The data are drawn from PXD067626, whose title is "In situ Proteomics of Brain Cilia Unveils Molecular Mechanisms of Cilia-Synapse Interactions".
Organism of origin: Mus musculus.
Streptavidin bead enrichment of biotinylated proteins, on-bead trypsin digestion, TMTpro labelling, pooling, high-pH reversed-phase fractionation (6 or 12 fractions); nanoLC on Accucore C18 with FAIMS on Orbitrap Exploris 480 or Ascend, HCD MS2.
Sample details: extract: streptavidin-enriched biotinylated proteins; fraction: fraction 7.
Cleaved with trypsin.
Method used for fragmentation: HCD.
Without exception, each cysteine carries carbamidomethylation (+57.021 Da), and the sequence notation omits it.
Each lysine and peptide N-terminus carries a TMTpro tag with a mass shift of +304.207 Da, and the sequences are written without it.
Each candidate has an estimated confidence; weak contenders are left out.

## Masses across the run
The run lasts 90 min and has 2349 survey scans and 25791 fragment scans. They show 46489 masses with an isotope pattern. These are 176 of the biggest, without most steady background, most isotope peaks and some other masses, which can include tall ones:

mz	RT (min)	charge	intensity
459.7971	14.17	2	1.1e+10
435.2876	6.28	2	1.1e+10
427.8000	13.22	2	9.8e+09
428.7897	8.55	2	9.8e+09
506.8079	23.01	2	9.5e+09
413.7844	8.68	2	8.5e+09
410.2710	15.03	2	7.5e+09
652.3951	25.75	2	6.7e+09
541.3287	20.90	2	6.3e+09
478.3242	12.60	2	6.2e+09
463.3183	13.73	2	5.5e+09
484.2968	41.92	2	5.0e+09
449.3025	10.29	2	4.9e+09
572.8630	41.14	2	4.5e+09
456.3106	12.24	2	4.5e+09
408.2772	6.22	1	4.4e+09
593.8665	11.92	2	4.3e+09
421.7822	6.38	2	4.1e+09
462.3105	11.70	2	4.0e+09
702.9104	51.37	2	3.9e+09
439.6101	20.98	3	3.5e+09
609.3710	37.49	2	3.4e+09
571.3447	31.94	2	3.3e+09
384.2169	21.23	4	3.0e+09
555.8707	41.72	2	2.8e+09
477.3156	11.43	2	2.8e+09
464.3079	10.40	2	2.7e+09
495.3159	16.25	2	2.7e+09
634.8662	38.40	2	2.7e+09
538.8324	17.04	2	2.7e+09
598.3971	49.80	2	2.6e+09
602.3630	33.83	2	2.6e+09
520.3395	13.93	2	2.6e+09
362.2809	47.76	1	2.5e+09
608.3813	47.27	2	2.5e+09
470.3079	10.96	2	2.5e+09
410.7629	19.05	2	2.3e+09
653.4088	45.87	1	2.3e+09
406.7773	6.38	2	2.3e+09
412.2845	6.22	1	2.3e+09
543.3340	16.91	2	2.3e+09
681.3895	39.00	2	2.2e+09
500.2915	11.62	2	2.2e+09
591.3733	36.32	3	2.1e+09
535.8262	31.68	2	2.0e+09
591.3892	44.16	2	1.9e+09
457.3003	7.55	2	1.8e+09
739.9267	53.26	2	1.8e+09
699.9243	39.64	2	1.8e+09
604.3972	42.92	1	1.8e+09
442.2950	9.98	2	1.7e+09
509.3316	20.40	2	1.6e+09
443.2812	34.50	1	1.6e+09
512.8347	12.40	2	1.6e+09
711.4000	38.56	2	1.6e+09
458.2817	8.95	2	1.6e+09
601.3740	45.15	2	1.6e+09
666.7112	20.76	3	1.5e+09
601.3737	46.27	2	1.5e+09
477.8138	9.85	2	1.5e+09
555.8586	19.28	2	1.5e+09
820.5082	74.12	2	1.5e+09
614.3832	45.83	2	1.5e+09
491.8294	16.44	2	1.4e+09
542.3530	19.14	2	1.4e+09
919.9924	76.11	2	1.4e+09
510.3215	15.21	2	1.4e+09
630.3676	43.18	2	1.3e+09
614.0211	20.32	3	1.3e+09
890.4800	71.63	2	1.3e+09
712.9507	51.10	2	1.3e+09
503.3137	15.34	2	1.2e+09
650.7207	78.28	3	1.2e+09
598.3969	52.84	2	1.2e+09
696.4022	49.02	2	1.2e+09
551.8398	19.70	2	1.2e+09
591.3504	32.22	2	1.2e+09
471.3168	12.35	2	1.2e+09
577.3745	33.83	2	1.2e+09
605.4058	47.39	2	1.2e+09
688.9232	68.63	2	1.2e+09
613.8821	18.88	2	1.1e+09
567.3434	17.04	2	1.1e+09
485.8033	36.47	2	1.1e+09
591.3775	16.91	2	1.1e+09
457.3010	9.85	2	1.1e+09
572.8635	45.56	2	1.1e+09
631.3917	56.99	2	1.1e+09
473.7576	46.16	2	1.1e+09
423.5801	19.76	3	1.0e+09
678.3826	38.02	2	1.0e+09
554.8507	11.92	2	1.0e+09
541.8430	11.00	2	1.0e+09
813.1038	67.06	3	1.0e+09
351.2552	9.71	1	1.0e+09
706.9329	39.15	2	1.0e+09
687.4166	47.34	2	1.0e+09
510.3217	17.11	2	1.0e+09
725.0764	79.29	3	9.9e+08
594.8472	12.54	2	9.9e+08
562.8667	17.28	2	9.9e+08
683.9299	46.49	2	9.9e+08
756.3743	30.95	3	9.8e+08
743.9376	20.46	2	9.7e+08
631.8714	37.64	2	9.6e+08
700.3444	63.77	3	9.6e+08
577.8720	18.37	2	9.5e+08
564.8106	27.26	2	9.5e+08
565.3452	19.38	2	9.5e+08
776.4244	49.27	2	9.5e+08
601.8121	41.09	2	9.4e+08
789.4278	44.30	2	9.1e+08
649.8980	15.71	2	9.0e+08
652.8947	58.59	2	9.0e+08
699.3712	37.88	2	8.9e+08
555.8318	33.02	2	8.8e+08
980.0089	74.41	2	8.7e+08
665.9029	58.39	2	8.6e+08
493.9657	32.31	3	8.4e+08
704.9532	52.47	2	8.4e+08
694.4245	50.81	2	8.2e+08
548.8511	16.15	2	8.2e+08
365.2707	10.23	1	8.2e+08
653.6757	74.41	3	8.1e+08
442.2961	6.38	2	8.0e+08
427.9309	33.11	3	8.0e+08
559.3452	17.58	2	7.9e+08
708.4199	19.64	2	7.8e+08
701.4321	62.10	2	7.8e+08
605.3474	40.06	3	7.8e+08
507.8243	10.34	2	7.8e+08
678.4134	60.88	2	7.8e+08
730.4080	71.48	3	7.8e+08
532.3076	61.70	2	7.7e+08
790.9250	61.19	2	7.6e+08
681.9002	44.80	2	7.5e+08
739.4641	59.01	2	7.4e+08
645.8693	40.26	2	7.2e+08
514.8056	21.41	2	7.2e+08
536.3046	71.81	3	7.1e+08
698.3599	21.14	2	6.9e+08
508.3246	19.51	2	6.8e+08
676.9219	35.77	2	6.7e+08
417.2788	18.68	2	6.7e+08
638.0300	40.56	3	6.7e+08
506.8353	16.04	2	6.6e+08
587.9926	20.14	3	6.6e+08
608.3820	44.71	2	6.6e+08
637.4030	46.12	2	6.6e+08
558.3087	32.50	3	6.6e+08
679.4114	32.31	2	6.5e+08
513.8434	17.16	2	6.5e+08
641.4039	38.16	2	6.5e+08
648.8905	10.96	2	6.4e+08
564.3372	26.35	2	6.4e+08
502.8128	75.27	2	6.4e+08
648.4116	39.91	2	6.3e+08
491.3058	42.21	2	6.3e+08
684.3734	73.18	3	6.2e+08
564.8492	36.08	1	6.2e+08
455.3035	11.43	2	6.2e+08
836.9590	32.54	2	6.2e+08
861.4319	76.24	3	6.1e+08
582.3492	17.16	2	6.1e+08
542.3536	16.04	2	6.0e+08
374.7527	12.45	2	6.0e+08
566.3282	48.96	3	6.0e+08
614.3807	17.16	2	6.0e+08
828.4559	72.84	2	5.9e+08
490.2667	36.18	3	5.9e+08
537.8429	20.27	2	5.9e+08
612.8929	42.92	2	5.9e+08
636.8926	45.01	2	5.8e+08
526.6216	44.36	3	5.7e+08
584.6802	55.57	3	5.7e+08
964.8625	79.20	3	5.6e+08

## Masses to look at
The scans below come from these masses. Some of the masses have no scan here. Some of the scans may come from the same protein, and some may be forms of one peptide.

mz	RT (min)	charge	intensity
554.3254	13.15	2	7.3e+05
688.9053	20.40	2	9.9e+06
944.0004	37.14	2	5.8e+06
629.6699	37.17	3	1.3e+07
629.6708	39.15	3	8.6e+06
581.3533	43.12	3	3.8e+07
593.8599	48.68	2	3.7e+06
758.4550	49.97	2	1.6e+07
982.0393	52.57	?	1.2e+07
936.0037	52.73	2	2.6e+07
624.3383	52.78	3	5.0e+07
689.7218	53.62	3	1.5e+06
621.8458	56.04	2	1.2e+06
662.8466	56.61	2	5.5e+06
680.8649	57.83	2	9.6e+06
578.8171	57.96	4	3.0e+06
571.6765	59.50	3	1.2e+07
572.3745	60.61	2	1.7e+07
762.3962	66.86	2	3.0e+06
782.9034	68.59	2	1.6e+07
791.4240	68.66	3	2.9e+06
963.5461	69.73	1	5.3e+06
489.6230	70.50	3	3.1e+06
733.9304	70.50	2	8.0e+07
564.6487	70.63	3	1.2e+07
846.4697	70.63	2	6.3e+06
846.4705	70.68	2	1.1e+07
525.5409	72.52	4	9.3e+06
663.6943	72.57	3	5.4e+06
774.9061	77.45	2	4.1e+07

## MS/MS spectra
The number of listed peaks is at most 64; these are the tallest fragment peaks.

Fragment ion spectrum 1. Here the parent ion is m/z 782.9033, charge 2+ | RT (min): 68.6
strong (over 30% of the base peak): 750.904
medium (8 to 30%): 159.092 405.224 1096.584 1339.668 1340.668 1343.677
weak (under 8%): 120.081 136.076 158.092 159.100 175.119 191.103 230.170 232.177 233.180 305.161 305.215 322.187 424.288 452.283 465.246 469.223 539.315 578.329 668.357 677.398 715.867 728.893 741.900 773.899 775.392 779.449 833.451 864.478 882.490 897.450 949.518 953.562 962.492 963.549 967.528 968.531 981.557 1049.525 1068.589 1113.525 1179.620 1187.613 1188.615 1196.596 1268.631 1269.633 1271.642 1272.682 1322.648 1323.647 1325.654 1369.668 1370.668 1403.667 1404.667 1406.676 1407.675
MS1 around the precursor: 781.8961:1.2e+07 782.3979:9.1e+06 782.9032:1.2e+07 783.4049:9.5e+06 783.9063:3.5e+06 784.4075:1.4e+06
What each peak is: 175.119 [y1], 322.187 [y2], 469.223 [y3], 897.450 [y7], 1113.525 [y9], 452.283 [b1], 539.315 [b2], 668.357 [b3], 882.490 [b5], 981.557 [b6], 1096.584 [b7], 158.092 [y1-NH3], 305.161 [y2-NH3], 405.224 [y3-CH4SO], 833.451 [y7-CH4SO], 962.492 [y8-CH4SO], 1049.525 [y9-CH4SO], 864.478 [b5-H2O], 963.549 [b6-H2O], 1179.620 [b8-CH4SO], 424.288 [a1], 953.562 [a6], 1068.589 [a7], 750.904 [prec-CH4SO^2+], 773.899 [prec-H2O^2+], 120.081 [imm F], 305.215 [cleaved tag]
Assignment: FSELTVDM(ox)FR
Assignment confidence: very strong
Other contenders: none found

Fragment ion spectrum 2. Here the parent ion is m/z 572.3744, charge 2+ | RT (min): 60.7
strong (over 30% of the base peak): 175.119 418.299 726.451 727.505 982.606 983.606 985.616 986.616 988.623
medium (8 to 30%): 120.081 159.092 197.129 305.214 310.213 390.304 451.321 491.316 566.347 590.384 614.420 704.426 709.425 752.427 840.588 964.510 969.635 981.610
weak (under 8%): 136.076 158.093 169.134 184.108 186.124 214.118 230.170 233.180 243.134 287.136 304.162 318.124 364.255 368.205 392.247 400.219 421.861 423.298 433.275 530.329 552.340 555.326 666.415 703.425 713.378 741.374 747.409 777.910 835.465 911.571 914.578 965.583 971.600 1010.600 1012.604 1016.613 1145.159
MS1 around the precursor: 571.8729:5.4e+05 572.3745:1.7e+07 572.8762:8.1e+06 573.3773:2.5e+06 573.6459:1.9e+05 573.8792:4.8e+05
What each peak is: 175.119 [y1], 304.162 [y2], 530.329 [y4], 726.451 [y6], 418.299 [b1], 614.420 [b3], 727.505 [b4], 840.588 [b5], 969.635 [b6], 158.093 [y1-NH3], 287.136 [y2-NH3], 400.219 [y3-NH3], 709.425 [y6-NH3], 390.304 [a1], 310.213 [internal PVI], 423.298 [internal PVII], 552.340 [internal PVIIE], 305.214 [cleaved tag]
Assignment: IPVIIER
Assignment confidence: weak
Other contenders: none found
Apparently also in the isolation window: SVVNMEWDK [z=3] - 451.321 [y1], 491.316 [b2], 566.347 [y2], 590.384 [b3], 704.426 [b4], 752.427 [y3], 835.465 [b5], 964.510 [b6]

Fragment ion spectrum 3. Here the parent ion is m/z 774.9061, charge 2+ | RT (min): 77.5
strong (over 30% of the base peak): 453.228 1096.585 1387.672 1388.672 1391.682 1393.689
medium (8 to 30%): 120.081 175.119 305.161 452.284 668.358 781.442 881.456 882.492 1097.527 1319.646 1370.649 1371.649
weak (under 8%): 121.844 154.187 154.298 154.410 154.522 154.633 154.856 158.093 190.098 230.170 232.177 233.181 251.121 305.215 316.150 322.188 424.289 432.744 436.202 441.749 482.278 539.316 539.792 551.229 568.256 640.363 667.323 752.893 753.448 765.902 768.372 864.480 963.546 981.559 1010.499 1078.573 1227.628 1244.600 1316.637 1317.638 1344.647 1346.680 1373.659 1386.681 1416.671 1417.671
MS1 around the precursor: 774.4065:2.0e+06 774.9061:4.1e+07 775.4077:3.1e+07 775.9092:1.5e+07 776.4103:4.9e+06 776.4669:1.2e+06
Against scan 1, this peptide measures about 15.99 Da lighter. Recurring here: that scan's b1, b2, b3, b5, b6, b7, y1 and y2. Moved by the same mass: scan 1's y3 to 453.228, y7 to 881.456, y9 to 1097.527.
What each peak is: 175.119 [y1], 322.188 [y2], 453.228 [y3], 568.256 [y4], 667.323 [y5], 768.372 [y6], 881.456 [y7], 1010.499 [y8], 1097.527 [y9], 452.284 [b1], 539.316 [b2], 668.358 [b3], 781.442 [b4], 882.492 [b5], 981.559 [b6], 1096.585 [b7], 1227.628 [b8], 158.093 [y1-NH3], 305.161 [y2-NH3], 436.202 [y3-NH3], 551.229 [y4-NH3], 864.480 [b5-H2O], 963.546 [b6-H2O], 1078.573 [b7-H2O], 424.289 [a1], 640.363 [a3], 753.448 [a4], 765.902 [prec-H2O^2+], 316.150 [internal TVD], 120.081 [imm F], 305.215 [cleaved tag]
Assignment: FSELTVDMFR
Assignment confidence: very strong
Other contenders: none found

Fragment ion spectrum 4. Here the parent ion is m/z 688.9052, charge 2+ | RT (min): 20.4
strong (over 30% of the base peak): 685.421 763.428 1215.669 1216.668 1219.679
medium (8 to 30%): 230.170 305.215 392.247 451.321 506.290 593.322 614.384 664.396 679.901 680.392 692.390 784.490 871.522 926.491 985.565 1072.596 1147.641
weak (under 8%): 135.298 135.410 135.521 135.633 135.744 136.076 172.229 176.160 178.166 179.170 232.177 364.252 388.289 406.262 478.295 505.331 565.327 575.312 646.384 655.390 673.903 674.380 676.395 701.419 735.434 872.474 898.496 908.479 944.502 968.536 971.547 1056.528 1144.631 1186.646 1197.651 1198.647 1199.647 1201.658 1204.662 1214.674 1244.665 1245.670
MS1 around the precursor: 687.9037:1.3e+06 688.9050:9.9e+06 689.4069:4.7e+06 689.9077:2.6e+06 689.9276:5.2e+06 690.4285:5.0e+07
What each peak is: 451.321 [y1], 614.384 [y2], 685.421 [y3], 784.490 [y4], 871.522 [y5], 985.565 [y6], 392.247 [b1], 506.290 [b2], 593.322 [b3], 692.390 [b4], 763.428 [b5], 926.491 [b6], 968.536 [y6-NH3], 575.312 [b3-H2O], 674.380 [b4-H2O], 908.479 [b6-H2O], 364.252 [a1], 478.295 [a2], 565.327 [a3], 664.396 [a4], 735.434 [a5], 898.496 [a6], 679.901 [prec-H2O^2+], 680.392 [prec-NH3^2+], 136.076 [imm Y], 305.215 [cleaved tag]
Assignment: SNSVAYK
Assignment confidence: very strong
Other contenders: none found

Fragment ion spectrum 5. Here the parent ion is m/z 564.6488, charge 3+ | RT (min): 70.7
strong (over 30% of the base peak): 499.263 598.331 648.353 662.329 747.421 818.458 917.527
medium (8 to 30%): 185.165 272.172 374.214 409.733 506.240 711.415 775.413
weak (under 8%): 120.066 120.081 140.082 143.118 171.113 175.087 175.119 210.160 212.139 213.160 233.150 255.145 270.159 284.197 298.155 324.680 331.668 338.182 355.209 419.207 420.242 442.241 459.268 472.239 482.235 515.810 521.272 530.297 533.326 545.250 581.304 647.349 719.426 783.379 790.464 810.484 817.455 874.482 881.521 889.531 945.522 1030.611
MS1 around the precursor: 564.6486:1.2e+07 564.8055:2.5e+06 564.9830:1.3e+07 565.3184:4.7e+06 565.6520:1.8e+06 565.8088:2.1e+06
What each peak is: 175.119 [y1], 272.172 [y2], 419.207 [y3], 506.240 [y4], 662.329 [y6], 331.668 [y6^2+], 775.413 [y7], 874.482 [y8], 945.522 [y9], 420.242 [b1], 533.326 [b2], 648.353 [b3], 747.421 [b4], 818.458 [b5], 917.527 [b6], 1030.611 [b7], 255.145 [y2-NH3], 355.209 [y3-CH4SO], 442.241 [y4-CH4SO], 499.263 [y5-CH4SO], 545.250 [y5-H2O], 598.331 [y6-CH4SO], 711.415 [y7-CH4SO], 810.484 [y8-CH4SO], 881.521 [y9-CH4SO], 719.426 [a4], 790.464 [a5], 889.531 [a6], 143.118 [internal VA-CO], 171.113 [internal VA], 185.165 [internal VL-CO], 213.160 [internal VL], 284.197 [internal AVL]
Assignment: DLDVAVLVGSM(ox)PR
Assignment confidence: very strong
Other contenders: none found

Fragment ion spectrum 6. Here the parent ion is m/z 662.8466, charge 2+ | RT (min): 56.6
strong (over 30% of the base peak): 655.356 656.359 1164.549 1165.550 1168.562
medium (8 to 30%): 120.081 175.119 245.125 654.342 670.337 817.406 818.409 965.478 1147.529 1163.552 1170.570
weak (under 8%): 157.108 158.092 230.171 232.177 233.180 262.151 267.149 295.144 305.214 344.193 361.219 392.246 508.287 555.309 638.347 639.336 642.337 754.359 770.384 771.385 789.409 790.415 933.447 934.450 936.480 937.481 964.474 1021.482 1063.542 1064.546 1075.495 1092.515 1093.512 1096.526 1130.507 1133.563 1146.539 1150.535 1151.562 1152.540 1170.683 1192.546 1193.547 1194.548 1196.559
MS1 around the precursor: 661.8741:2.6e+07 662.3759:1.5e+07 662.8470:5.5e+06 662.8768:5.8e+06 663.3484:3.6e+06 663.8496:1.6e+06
What each peak is: 175.119 [y1], 262.151 [y2], 361.219 [y3], 508.287 [y4], 655.356 [y5], 770.384 [y6], 933.447 [y7], 392.246 [b1], 555.309 [b2], 670.337 [b3], 817.406 [b4], 964.474 [b5], 1063.542 [b6], 157.108 [y1-H2O], 158.092 [y1-NH3], 245.125 [y2-NH3], 344.193 [y3-NH3], 642.337 [a3], 789.409 [a4], 936.480 [a5], 120.081 [imm F], 305.214 [cleaved tag]
Assignment: SYDFFVSR
Assignment confidence: very strong
Other contenders: none found

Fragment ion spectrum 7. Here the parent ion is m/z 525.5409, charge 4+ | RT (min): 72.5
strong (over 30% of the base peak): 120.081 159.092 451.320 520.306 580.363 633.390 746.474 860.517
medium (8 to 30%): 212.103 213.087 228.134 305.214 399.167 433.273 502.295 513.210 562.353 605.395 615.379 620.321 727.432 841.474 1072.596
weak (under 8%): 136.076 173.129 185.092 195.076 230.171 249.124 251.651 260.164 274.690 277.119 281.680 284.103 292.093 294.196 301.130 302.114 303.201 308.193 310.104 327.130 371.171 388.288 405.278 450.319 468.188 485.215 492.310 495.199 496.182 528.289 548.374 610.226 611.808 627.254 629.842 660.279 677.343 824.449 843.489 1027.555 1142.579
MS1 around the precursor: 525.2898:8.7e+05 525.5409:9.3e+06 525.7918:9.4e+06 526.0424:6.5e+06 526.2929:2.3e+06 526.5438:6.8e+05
What each peak is: 451.320 [y1], 580.363 [y2], 727.432 [y3], 841.474 [y4], 1027.555 [y5], 1142.579 [y6], 620.321 [y7^2+], 677.343 [y8^2+], 433.273 [b1], 520.306 [b2], 633.390 [b3], 746.474 [b4], 860.517 [b5], 1072.596 [b7], 562.353 [y2-H2O], 281.680 [y2-H2O^2+], 824.449 [y4-NH3], 611.808 [y7-NH3^2+], 502.295 [b2-H2O], 615.379 [b3-H2O], 843.489 [b5-NH3], 405.278 [a1], 492.310 [a2], 605.395 [a3], 185.092 [internal PD-CO], 212.103 [internal NP], 213.087 [internal PD], 228.134 [internal IN], 249.124 [internal FE-CO], 277.119 [internal FE], 301.130 [internal WN], 302.114 [internal DW], 327.130 [internal NPD], 399.167 [internal PDW], 513.210 [internal NPDW], 660.279 [internal PDWNF], 120.081 [imm F], 159.092 [imm W], 305.214 [cleaved tag]
Assignment: QSIINPDWNFEK
Assignment confidence: very strong
Other contenders: none found

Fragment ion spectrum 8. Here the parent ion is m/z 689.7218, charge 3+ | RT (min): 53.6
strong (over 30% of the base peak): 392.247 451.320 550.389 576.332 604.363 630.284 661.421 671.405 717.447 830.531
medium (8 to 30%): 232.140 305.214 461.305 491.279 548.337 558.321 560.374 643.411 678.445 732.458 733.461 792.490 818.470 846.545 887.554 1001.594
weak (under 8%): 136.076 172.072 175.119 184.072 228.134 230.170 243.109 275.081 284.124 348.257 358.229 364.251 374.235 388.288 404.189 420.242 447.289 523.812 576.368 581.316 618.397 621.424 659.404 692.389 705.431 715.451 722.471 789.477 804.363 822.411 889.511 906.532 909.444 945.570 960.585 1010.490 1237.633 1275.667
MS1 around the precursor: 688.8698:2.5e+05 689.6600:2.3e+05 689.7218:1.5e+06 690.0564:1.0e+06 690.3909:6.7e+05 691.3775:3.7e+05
What each peak is: 451.320 [y1], 550.389 [y2], 678.445 [y3], 792.490 [y4], 906.532 [y5], 1237.633 [y8], 420.242 [b1], 491.279 [b2], 604.363 [b3], 717.447 [b4], 830.531 [b5], 887.554 [b6], 1001.594 [b7], 1275.667 [b9], 661.421 [y3-NH3], 889.511 [y5-NH3], 392.247 [a1], 576.368 [a3], 172.072 [internal GN], 228.134 [internal QV], 243.109 [internal NQ], 275.081 [internal NC], 305.214 [cleaved tag]
Assignment: DALIIGNCNNQVK
Assignment confidence: very strong
Other contenders: none found

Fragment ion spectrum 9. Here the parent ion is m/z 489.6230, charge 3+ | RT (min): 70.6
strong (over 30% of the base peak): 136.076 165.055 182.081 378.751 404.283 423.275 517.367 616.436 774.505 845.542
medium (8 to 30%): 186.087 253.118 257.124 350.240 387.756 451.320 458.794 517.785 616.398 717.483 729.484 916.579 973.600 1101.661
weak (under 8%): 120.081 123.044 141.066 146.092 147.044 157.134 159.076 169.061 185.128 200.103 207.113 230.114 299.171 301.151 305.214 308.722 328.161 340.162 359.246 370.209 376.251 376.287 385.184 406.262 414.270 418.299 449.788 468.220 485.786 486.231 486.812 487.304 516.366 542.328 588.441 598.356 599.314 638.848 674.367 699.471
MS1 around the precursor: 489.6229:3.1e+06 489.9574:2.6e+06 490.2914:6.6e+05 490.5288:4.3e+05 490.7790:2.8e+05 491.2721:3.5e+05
What each peak is: 182.081 [y1], 253.118 [y2], 404.283 [b1], 517.367 [b2], 616.436 [b3], 717.483 [b4], 774.505 [b5], 845.542 [b6], 916.579 [b7], 973.600 [b8], 1101.661 [b9], 699.471 [b4-H2O], 376.287 [a1], 588.441 [a3], 141.066 [internal TG-H2O], 157.134 [internal IA-CO], 159.076 [internal TG], 185.128 [internal IA], 186.087 [internal GQ], 200.103 [internal GAA], 230.114 [internal TGA], 257.124 [internal AGQ], 299.171 [internal GQI], 301.151 [internal TGAA], 328.161 [internal AAGQ], 370.209 [internal AGQI], 136.076 [imm Y], 305.214 [cleaved tag]
Assignment: VLVTGAAGQIAY
Assignment confidence: very strong
Other contenders: none found

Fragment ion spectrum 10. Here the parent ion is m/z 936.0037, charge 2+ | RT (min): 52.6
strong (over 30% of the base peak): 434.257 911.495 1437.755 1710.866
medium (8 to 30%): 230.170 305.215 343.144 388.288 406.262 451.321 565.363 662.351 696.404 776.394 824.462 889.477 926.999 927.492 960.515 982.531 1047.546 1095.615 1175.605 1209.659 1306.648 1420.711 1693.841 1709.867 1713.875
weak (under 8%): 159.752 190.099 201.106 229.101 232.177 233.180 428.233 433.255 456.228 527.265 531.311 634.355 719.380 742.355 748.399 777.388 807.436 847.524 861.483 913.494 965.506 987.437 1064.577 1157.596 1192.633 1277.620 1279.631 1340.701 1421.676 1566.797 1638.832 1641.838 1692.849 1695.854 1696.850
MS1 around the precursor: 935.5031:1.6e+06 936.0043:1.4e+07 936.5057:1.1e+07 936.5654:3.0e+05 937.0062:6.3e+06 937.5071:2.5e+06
What each peak is: 451.321 [y1], 565.363 [y2], 696.404 [y3], 824.462 [y4], 911.495 [y5], 982.531 [y6], 1095.615 [y7], 1209.659 [y8], 1340.701 [y9], 1437.755 [y10], 719.380 [y10^2+], 434.257 [b1], 531.311 [b2], 662.351 [b3], 776.394 [b4], 889.477 [b5], 960.515 [b6], 1047.546 [b7], 1175.605 [b8], 1306.648 [b9], 807.436 [y4-NH3], 965.506 [y6-NH3], 1192.633 [y8-NH3], 1157.596 [b8-H2O], 406.262 [a1], 634.355 [a3], 748.399 [a4], 861.483 [a5], 926.999 [prec-H2O^2+], 927.492 [prec-NH3^2+], 201.106 [internal PM-CO], 229.101 [internal PM], 343.144 [internal PMN], 456.228 [internal PMNL], 527.265 [internal PMNLA], 305.215 [cleaved tag]
Assignment: EPMNLASQMNK
Assignment confidence: very strong
Other contenders: none found

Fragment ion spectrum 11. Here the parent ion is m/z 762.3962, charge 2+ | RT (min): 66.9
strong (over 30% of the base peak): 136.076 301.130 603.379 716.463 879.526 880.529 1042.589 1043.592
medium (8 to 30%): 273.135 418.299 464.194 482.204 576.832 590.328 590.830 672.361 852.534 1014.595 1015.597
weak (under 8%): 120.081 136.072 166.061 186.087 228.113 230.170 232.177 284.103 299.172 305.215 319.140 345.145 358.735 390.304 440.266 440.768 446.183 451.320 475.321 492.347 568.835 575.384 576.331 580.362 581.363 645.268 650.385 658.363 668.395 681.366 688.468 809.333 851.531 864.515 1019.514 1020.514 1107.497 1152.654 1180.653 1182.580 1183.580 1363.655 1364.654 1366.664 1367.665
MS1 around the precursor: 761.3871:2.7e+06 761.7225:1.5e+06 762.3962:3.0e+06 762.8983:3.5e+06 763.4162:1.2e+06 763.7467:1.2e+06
What each peak is: 345.145 [y2], 482.204 [y3], 645.268 [y4], 418.299 [b1], 475.321 [b2], 603.379 [b3], 716.463 [b4], 879.526 [b5], 1042.589 [b6], 590.328 [b7^2+], 464.194 [y3-H2O], 390.304 [a1], 575.384 [a3], 688.468 [a4], 851.531 [a5], 1014.595 [a6], 186.087 [internal GQ], 273.135 [internal YH-CO], 299.172 [internal GQL], 301.130 [internal YH], 136.076 [imm Y], 305.215 [cleaved tag], 880.529 [b5 isotope]
Assignment: IGQLYYHYY
Assignment confidence: very strong
Other contenders: none found

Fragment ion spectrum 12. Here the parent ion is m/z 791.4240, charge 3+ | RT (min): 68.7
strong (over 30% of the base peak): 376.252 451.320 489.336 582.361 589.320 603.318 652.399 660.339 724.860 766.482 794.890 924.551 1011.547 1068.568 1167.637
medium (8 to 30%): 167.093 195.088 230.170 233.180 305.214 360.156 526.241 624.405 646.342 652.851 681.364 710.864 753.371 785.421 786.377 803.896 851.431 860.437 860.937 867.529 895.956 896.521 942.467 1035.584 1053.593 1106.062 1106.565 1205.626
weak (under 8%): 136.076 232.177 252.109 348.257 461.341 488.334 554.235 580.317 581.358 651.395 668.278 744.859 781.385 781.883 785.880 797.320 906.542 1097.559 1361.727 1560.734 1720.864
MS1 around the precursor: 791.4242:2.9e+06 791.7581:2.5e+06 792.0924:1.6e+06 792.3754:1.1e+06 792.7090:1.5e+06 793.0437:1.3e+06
What each peak is: 451.320 [y1], 582.361 [y2], 766.482 [y4], 867.529 [y5], 924.551 [y6], 1053.593 [y7], 1167.637 [y8], 652.851 [y9^2+], 1361.727 [y10], 681.364 [y10^2+], 1720.864 [y13], 860.937 [y13^2+], 942.467 [y14^2+], 376.252 [b1], 489.336 [b2], 652.399 [b3], 896.521 [b5], 1011.547 [b6], 1068.568 [b7], 1205.626 [b8], 603.318 [b8^2+], 660.339 [b9^2+], 724.860 [b10^2+], 753.371 [b11^2+], 803.896 [b12^2+], 860.437 [b13^2+], 895.956 [b14^2+], 906.542 [y6-H2O], 1035.584 [y7-H2O], 744.859 [b11-NH3^2+], 794.890 [b12-H2O^2+], 851.431 [b13-H2O^2+], 348.257 [a1], 461.341 [a2], 624.405 [a3], 785.421 [prec-H2O^3+], 167.093 [internal GH-CO], 195.088 [internal GH], 252.109 [internal HN], 360.156 [internal PFD], 554.235 [internal PFDGH], 668.278 [internal PFDGHN], 136.076 [imm Y], 305.214 [cleaved tag]
Assignment: AIYPFDGHNEGTLAMK
Assignment confidence: very strong
Other contenders: none found

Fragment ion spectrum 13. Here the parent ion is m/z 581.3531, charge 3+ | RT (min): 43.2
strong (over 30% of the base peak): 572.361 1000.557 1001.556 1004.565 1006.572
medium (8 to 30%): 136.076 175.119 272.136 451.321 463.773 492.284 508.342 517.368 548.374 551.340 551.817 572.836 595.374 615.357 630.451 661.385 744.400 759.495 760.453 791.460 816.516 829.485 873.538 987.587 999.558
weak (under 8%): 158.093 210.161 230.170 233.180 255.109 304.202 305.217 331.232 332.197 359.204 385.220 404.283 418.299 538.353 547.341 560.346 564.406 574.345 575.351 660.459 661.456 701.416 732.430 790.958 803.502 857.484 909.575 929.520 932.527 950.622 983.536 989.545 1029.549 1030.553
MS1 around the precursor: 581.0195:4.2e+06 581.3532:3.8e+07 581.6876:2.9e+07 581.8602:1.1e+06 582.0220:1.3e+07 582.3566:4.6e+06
What each peak is: 451.321 [y1], 508.342 [y2], 595.374 [y3], 732.430 [y4], 829.485 [y5], 463.773 [y6^2+], 492.284 [y7^2+], 404.283 [b1], 517.368 [b2], 630.451 [b3], 759.495 [b4], 816.516 [b5], 574.345 [b8^2+], 575.351 [prec-H2O^3+], 305.217 [cleaved tag]
Assignment: VLLEGPPHSGK
Assignment confidence: very strong
Other contenders: none found

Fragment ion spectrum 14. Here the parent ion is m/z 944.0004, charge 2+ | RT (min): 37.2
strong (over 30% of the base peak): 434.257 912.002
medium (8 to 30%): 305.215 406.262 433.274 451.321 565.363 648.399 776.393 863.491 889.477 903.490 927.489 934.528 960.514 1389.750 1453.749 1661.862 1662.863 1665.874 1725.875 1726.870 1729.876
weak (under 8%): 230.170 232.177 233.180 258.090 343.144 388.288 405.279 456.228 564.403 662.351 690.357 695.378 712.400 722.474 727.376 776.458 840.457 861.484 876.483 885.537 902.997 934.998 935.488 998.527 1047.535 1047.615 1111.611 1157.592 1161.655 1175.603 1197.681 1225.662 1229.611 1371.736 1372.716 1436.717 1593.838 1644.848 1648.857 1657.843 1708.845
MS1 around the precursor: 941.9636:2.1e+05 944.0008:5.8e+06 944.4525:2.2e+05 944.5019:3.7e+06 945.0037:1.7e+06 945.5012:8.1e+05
Against scan 10, this peptide measures about 15.99 Da heavier. Shared peaks include scan 10's b1, b3, b4, b5, b6, b8, y1 and y2. Moved by the same mass: that scan's y3 to 712.400, y4 to 840.457, y5 to 927.489, y6 to 998.527, y7 to 1111.611.
What each peak is: 451.321 [y1], 565.363 [y2], 712.400 [y3], 840.457 [y4], 927.489 [y5], 998.527 [y6], 1111.611 [y7], 1225.662 [y8], 1453.749 [y10], 727.376 [y10^2+], 434.257 [b1], 662.351 [b3], 776.393 [b4], 889.477 [b5], 960.514 [b6], 1175.603 [b8], 648.399 [y3-CH4SO], 695.378 [y3-NH3], 776.458 [y4-CH4SO], 863.491 [y5-CH4SO], 934.528 [y6-CH4SO], 1047.615 [y7-CH4SO], 1161.655 [y8-CH4SO], 1389.750 [y10-CH4SO], 1436.717 [y10-NH3], 1157.592 [b8-H2O], 406.262 [a1], 861.484 [a5], 912.002 [prec-CH4SO^2+], 934.998 [prec-H2O^2+], 935.488 [prec-NH3^2+], 343.144 [internal PMN], 456.228 [internal PMNL], 305.215 [cleaved tag]
Assignment: EPMNLASQM(ox)NK
Assignment confidence: very strong
Other contenders: none found

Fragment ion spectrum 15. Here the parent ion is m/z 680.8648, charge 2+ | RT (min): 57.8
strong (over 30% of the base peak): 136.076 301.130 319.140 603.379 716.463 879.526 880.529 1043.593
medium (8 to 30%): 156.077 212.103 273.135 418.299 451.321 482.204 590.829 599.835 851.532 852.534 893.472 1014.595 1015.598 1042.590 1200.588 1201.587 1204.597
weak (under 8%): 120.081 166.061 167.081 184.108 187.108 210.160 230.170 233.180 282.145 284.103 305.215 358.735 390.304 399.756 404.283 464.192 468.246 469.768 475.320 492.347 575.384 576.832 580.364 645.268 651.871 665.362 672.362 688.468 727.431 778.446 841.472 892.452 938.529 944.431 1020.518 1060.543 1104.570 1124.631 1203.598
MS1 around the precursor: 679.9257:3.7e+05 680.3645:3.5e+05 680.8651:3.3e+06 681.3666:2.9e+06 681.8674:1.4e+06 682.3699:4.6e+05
Compared with scan 11, this peptide measures about 163.06 Da lighter. Recurring here: that scan's b1, b2, b3, b4, b5 and b6. Shifted by that mass: that scan's y3 to 319.140 (y2 here), y4 to 482.204 (y3 here).
What each peak is: 319.140 [y2], 482.204 [y3], 645.268 [y4], 418.299 [b1], 475.320 [b2], 603.379 [b3], 716.463 [b4], 879.526 [b5], 1042.590 [b6], 301.130 [y2-H2O], 464.192 [y3-H2O], 390.304 [a1], 575.384 [a3], 688.468 [a4], 851.532 [a5], 1014.595 [a6], 136.076 [imm Y], 305.215 [cleaved tag]
Assignment: IGQLYYHY
Assignment confidence: very strong
Other contenders: none found

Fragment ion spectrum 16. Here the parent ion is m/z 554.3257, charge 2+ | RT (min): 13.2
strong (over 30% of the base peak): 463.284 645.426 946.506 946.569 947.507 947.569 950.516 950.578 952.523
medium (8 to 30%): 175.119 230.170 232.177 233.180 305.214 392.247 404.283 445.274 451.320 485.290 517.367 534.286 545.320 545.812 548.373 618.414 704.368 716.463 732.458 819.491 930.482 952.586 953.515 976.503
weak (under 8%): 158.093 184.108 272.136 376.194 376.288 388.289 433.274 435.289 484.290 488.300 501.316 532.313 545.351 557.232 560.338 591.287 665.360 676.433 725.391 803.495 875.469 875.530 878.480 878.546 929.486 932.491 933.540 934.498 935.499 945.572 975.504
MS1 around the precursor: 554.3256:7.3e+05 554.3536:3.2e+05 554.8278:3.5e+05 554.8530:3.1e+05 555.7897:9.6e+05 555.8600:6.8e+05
What each peak is: 175.119 [y1], 376.194 [y3], 591.287 [y5], 704.368 [y6], 404.283 [b1], 517.367 [b2], 618.414 [b3], 732.458 [b4], 819.491 [b5], 933.540 [b6], 158.093 [y1-NH3], 272.136 [y2-NH3], 376.288 [a1], 545.320 [prec-H2O^2+], 545.812 [prec-NH3^2+], 305.214 [cleaved tag]
Assignment: VLTNSNR
Assignment confidence: moderate
Other contenders: none found

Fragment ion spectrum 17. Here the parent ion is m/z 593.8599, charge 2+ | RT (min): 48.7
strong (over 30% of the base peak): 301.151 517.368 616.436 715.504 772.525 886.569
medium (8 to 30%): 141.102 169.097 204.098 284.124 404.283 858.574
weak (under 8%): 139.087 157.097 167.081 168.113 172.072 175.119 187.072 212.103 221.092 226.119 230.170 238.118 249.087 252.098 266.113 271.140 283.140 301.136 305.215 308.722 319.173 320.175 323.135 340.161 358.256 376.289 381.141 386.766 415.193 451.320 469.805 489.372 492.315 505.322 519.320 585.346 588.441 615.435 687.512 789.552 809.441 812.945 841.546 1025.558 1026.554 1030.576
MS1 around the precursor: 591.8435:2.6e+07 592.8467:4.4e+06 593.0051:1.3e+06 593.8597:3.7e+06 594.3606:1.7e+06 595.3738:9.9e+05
What each peak is: 204.098 [y2], 301.151 [y3], 415.193 [y4], 404.283 [b1], 517.368 [b2], 616.436 [b3], 715.504 [b4], 772.525 [b5], 886.569 [b6], 187.072 [y2-NH3], 283.140 [y3-H2O], 284.124 [y3-NH3], 376.289 [a1], 489.372 [a2], 588.441 [a3], 687.512 [a4], 858.574 [a6], 585.346 [prec-NH3^2+], 141.102 [internal PA-CO], 157.097 [internal VG], 169.097 [internal PA], 172.072 [internal GN], 212.103 [internal NP], 271.140 [internal VGN], 340.161 [internal GNPA], 305.215 [cleaved tag]
Assignment: VIVVGNPAN
Assignment confidence: very strong
Other contenders: none found

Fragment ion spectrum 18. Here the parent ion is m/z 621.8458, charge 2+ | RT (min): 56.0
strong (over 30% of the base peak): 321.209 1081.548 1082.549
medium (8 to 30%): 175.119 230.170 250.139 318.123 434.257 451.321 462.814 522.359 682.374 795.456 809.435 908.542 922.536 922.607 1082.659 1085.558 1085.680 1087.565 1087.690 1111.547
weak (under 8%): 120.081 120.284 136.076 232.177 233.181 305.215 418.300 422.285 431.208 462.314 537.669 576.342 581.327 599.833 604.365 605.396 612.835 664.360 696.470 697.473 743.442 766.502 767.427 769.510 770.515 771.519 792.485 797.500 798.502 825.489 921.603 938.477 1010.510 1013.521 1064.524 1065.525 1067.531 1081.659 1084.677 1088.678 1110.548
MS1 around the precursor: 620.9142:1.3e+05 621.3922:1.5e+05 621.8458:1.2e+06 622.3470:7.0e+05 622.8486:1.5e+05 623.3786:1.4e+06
What each peak is: 175.119 [y1], 809.435 [y6], 434.257 [b1], 581.327 [b2], 682.374 [b3], 795.456 [b4], 908.542 [b5], 318.123 [y2-NH3], 431.208 [y3-NH3], 664.360 [b3-H2O], 612.835 [prec-H2O^2+], 120.081 [imm F], 305.215 [cleaved tag]
Assignment: EFTLLCR
Assignment confidence: very strong
Other contenders: none found

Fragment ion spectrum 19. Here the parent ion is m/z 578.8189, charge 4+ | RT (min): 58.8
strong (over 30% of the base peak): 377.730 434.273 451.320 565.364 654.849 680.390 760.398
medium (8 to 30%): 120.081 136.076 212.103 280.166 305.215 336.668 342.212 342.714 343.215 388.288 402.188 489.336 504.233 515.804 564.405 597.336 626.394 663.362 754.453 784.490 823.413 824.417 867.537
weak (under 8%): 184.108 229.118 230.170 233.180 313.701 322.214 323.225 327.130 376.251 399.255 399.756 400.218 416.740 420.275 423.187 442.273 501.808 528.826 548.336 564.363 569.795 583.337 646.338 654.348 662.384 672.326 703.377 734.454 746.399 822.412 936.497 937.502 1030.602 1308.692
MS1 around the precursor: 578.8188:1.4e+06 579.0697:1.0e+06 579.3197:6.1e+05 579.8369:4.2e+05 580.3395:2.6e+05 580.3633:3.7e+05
What each peak is: 451.320 [y1], 565.364 [y2], 680.390 [y3], 646.338 [y13^3+], 376.251 [b1], 489.336 [b2], 626.394 [b3], 313.701 [b3^2+], 754.453 [b4], 377.730 [b4^2+], 867.537 [b5], 434.273 [b5^2+], 1030.602 [b6], 515.804 [b6^2+], 597.336 [b7^2+], 1308.692 [b8], 654.849 [b8^2+], 703.377 [b9^2+], 760.398 [b10^2+], 548.336 [y2-NH3], 662.384 [y3-H2O], 663.362 [y3-NH3], 184.108 [internal PN-CO], 212.103 [internal PN], 229.118 [internal ID], 327.130 [internal DPN], 136.076 [imm Y], 305.215 [cleaved tag]
Assignment: ALHQLYYDPNIDNK
Assignment confidence: very strong
Other contenders: none found

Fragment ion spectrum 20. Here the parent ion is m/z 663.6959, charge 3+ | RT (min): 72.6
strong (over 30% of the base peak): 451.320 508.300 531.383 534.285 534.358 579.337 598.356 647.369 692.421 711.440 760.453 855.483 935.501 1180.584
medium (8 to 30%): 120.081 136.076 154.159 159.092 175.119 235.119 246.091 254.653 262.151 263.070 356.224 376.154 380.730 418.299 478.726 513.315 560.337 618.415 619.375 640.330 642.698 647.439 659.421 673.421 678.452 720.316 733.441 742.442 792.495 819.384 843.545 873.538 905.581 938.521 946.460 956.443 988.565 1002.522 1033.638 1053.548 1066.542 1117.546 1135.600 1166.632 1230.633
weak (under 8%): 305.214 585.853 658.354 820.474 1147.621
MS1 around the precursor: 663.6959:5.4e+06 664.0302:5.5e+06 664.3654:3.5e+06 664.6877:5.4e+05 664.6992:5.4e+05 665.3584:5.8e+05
What each peak is: 175.119 [y1], 262.151 [y2], 720.316 [y6], 819.384 [y7], 956.443 [y8], 478.726 [y8^2+], 418.299 [b1], 531.383 [b2], 678.452 [b3], 792.495 [b4], 905.581 [b5], 1033.638 [b6], 585.853 [b7^2+], 120.081 [imm F], 305.214 [cleaved tag]
Assignment: LLFNLQHVEEAESR
Assignment confidence: very strong
Other contenders: none found

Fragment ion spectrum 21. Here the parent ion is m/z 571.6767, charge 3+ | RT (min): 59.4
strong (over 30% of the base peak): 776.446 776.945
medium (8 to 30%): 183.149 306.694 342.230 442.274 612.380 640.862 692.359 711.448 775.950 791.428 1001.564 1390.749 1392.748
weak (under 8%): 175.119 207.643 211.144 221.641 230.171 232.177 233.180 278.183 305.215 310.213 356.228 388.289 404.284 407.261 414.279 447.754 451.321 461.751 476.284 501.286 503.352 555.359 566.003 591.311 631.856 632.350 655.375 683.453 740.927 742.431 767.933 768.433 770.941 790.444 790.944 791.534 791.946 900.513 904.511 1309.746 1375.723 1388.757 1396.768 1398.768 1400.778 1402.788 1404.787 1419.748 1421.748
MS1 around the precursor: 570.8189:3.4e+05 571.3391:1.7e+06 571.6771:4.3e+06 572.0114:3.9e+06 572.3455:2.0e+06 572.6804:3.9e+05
What each peak is: no assignments
Assignment: no peptide assigned

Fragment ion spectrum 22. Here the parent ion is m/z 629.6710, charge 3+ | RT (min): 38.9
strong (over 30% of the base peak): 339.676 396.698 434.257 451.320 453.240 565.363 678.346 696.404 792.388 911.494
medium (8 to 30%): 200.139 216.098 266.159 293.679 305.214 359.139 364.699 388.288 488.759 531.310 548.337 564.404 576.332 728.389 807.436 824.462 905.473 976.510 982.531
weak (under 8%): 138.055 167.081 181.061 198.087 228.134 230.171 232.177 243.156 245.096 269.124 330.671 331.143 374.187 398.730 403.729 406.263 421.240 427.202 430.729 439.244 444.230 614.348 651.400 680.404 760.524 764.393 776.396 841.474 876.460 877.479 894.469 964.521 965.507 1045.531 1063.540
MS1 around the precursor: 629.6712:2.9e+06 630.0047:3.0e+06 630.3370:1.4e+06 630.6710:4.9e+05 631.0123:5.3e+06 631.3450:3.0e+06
Same neutral mass as scan 14, at another charge, but 2 min later. A modification may sit on another residue here, which would move the fragments between the two sites. Shared peaks include scan 14's b1, y1 and y2.
What each peak is: 451.320 [y1], 565.363 [y2], 696.404 [y3], 824.462 [y4], 911.494 [y5], 982.531 [y6], 434.257 [b1], 531.310 [b2], 678.346 [b3], 792.388 [b4], 905.473 [b5], 976.510 [b6], 1063.540 [b7], 548.337 [y2-NH3], 807.436 [y4-NH3], 894.469 [y5-NH3], 964.521 [y6-H2O], 965.507 [y6-NH3], 614.348 [b3-CH4SO], 728.389 [b4-CH4SO], 841.474 [b5-CH4SO], 1045.531 [b7-H2O], 406.263 [a1], 764.393 [a4], 877.479 [a5], 198.087 [internal SQ-H2O], 200.139 [internal NL-CO], 216.098 [internal SQ], 228.134 [internal NL], 245.096 [internal PM(ox)], 359.139 [internal PM(ox)N], 305.214 [cleaved tag]
Assignment: EPM(ox)NLASQMNK
Assignment confidence: very strong
Other contenders: none found

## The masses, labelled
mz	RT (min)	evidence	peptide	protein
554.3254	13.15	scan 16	VLTNSNR (uncertain)	Scai, if the peptide is right
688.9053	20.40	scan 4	SNSVAYK	Scai
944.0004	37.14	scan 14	EPMNLASQM(ox)NK	Scai
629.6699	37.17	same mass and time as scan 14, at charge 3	EPMNLASQM(ox)NK	Scai
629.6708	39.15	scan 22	EPM(ox)NLASQMNK	Scai
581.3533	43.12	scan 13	VLLEGPPHSGK	Nsf
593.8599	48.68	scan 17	VIVVGNPAN	Mdh1
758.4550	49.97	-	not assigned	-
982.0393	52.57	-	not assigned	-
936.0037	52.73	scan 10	EPMNLASQMNK	Scai
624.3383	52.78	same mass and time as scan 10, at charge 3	EPMNLASQMNK	Scai
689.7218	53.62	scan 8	DALIIGNCNNQVK	Scai
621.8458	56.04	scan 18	EFTLLCR	Ipo13
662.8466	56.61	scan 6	SYDFFVSR	Efr3b
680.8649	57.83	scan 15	IGQLYYHY	Scai
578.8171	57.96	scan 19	ALHQLYYDPNIDNK	Ipo13
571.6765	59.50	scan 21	not assigned	-
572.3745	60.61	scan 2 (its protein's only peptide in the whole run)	IPVIIER (uncertain)	Map1lc3a (or a close relative), if the peptide is right (rests on one peptide)
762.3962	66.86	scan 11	IGQLYYHYY	Scai
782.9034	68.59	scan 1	FSELTVDM(ox)FR	Scai
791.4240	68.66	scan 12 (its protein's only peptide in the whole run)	AIYPFDGHNEGTLAMK	Fnbp1l (rests on one peptide)
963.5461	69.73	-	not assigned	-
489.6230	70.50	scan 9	VLVTGAAGQIAY	Mdh1
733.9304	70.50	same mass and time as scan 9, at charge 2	VLVTGAAGQIAY	Mdh1
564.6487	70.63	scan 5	DLDVAVLVGSM(ox)PR	Mdh1
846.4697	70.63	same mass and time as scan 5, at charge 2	DLDVAVLVGSM(ox)PR	Mdh1
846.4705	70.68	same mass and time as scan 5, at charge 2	DLDVAVLVGSM(ox)PR	Mdh1
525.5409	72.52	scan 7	QSIINPDWNFEK	Nsf
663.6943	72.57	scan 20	LLFNLQHVEEAESR	Efr3b
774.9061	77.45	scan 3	FSELTVDMFR	Scai

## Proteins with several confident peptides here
- Scans 1, 3, 4, 8, 10, 11, 14, 15 and 22: 6 peptides of Protein SCAI (Scai, Q8C8N2). These scans cover residues 130-138, 277-299, 307-317 and 436-442 of its 606 residues. Scan 16 may belong here too.
- Scans 5, 9 and 17: 3 peptides of Malate dehydrogenase, cytoplasmic (Mdh1, P14152). These scans cover residues 7-18, 80-92 and 126-134 of its 334 residues.
- Scans 6 and 20: 2 peptides of Protein EFR3 homolog B (Efr3b, Q6ZQ18). These scans cover residues 138-145 and 200-213 of its 817 residues.
- Scans 7 and 13: 2 peptides of Vesicle-fusing ATPase (Nsf, P46460). These scans cover residues 206-217 and 539-549 of its 744 residues.
- Scans 18 and 19: 2 peptides of Importin-13 (Ipo13, Q8K0C1). These scans cover residues 29-42 and 946-952 of its 963 residues.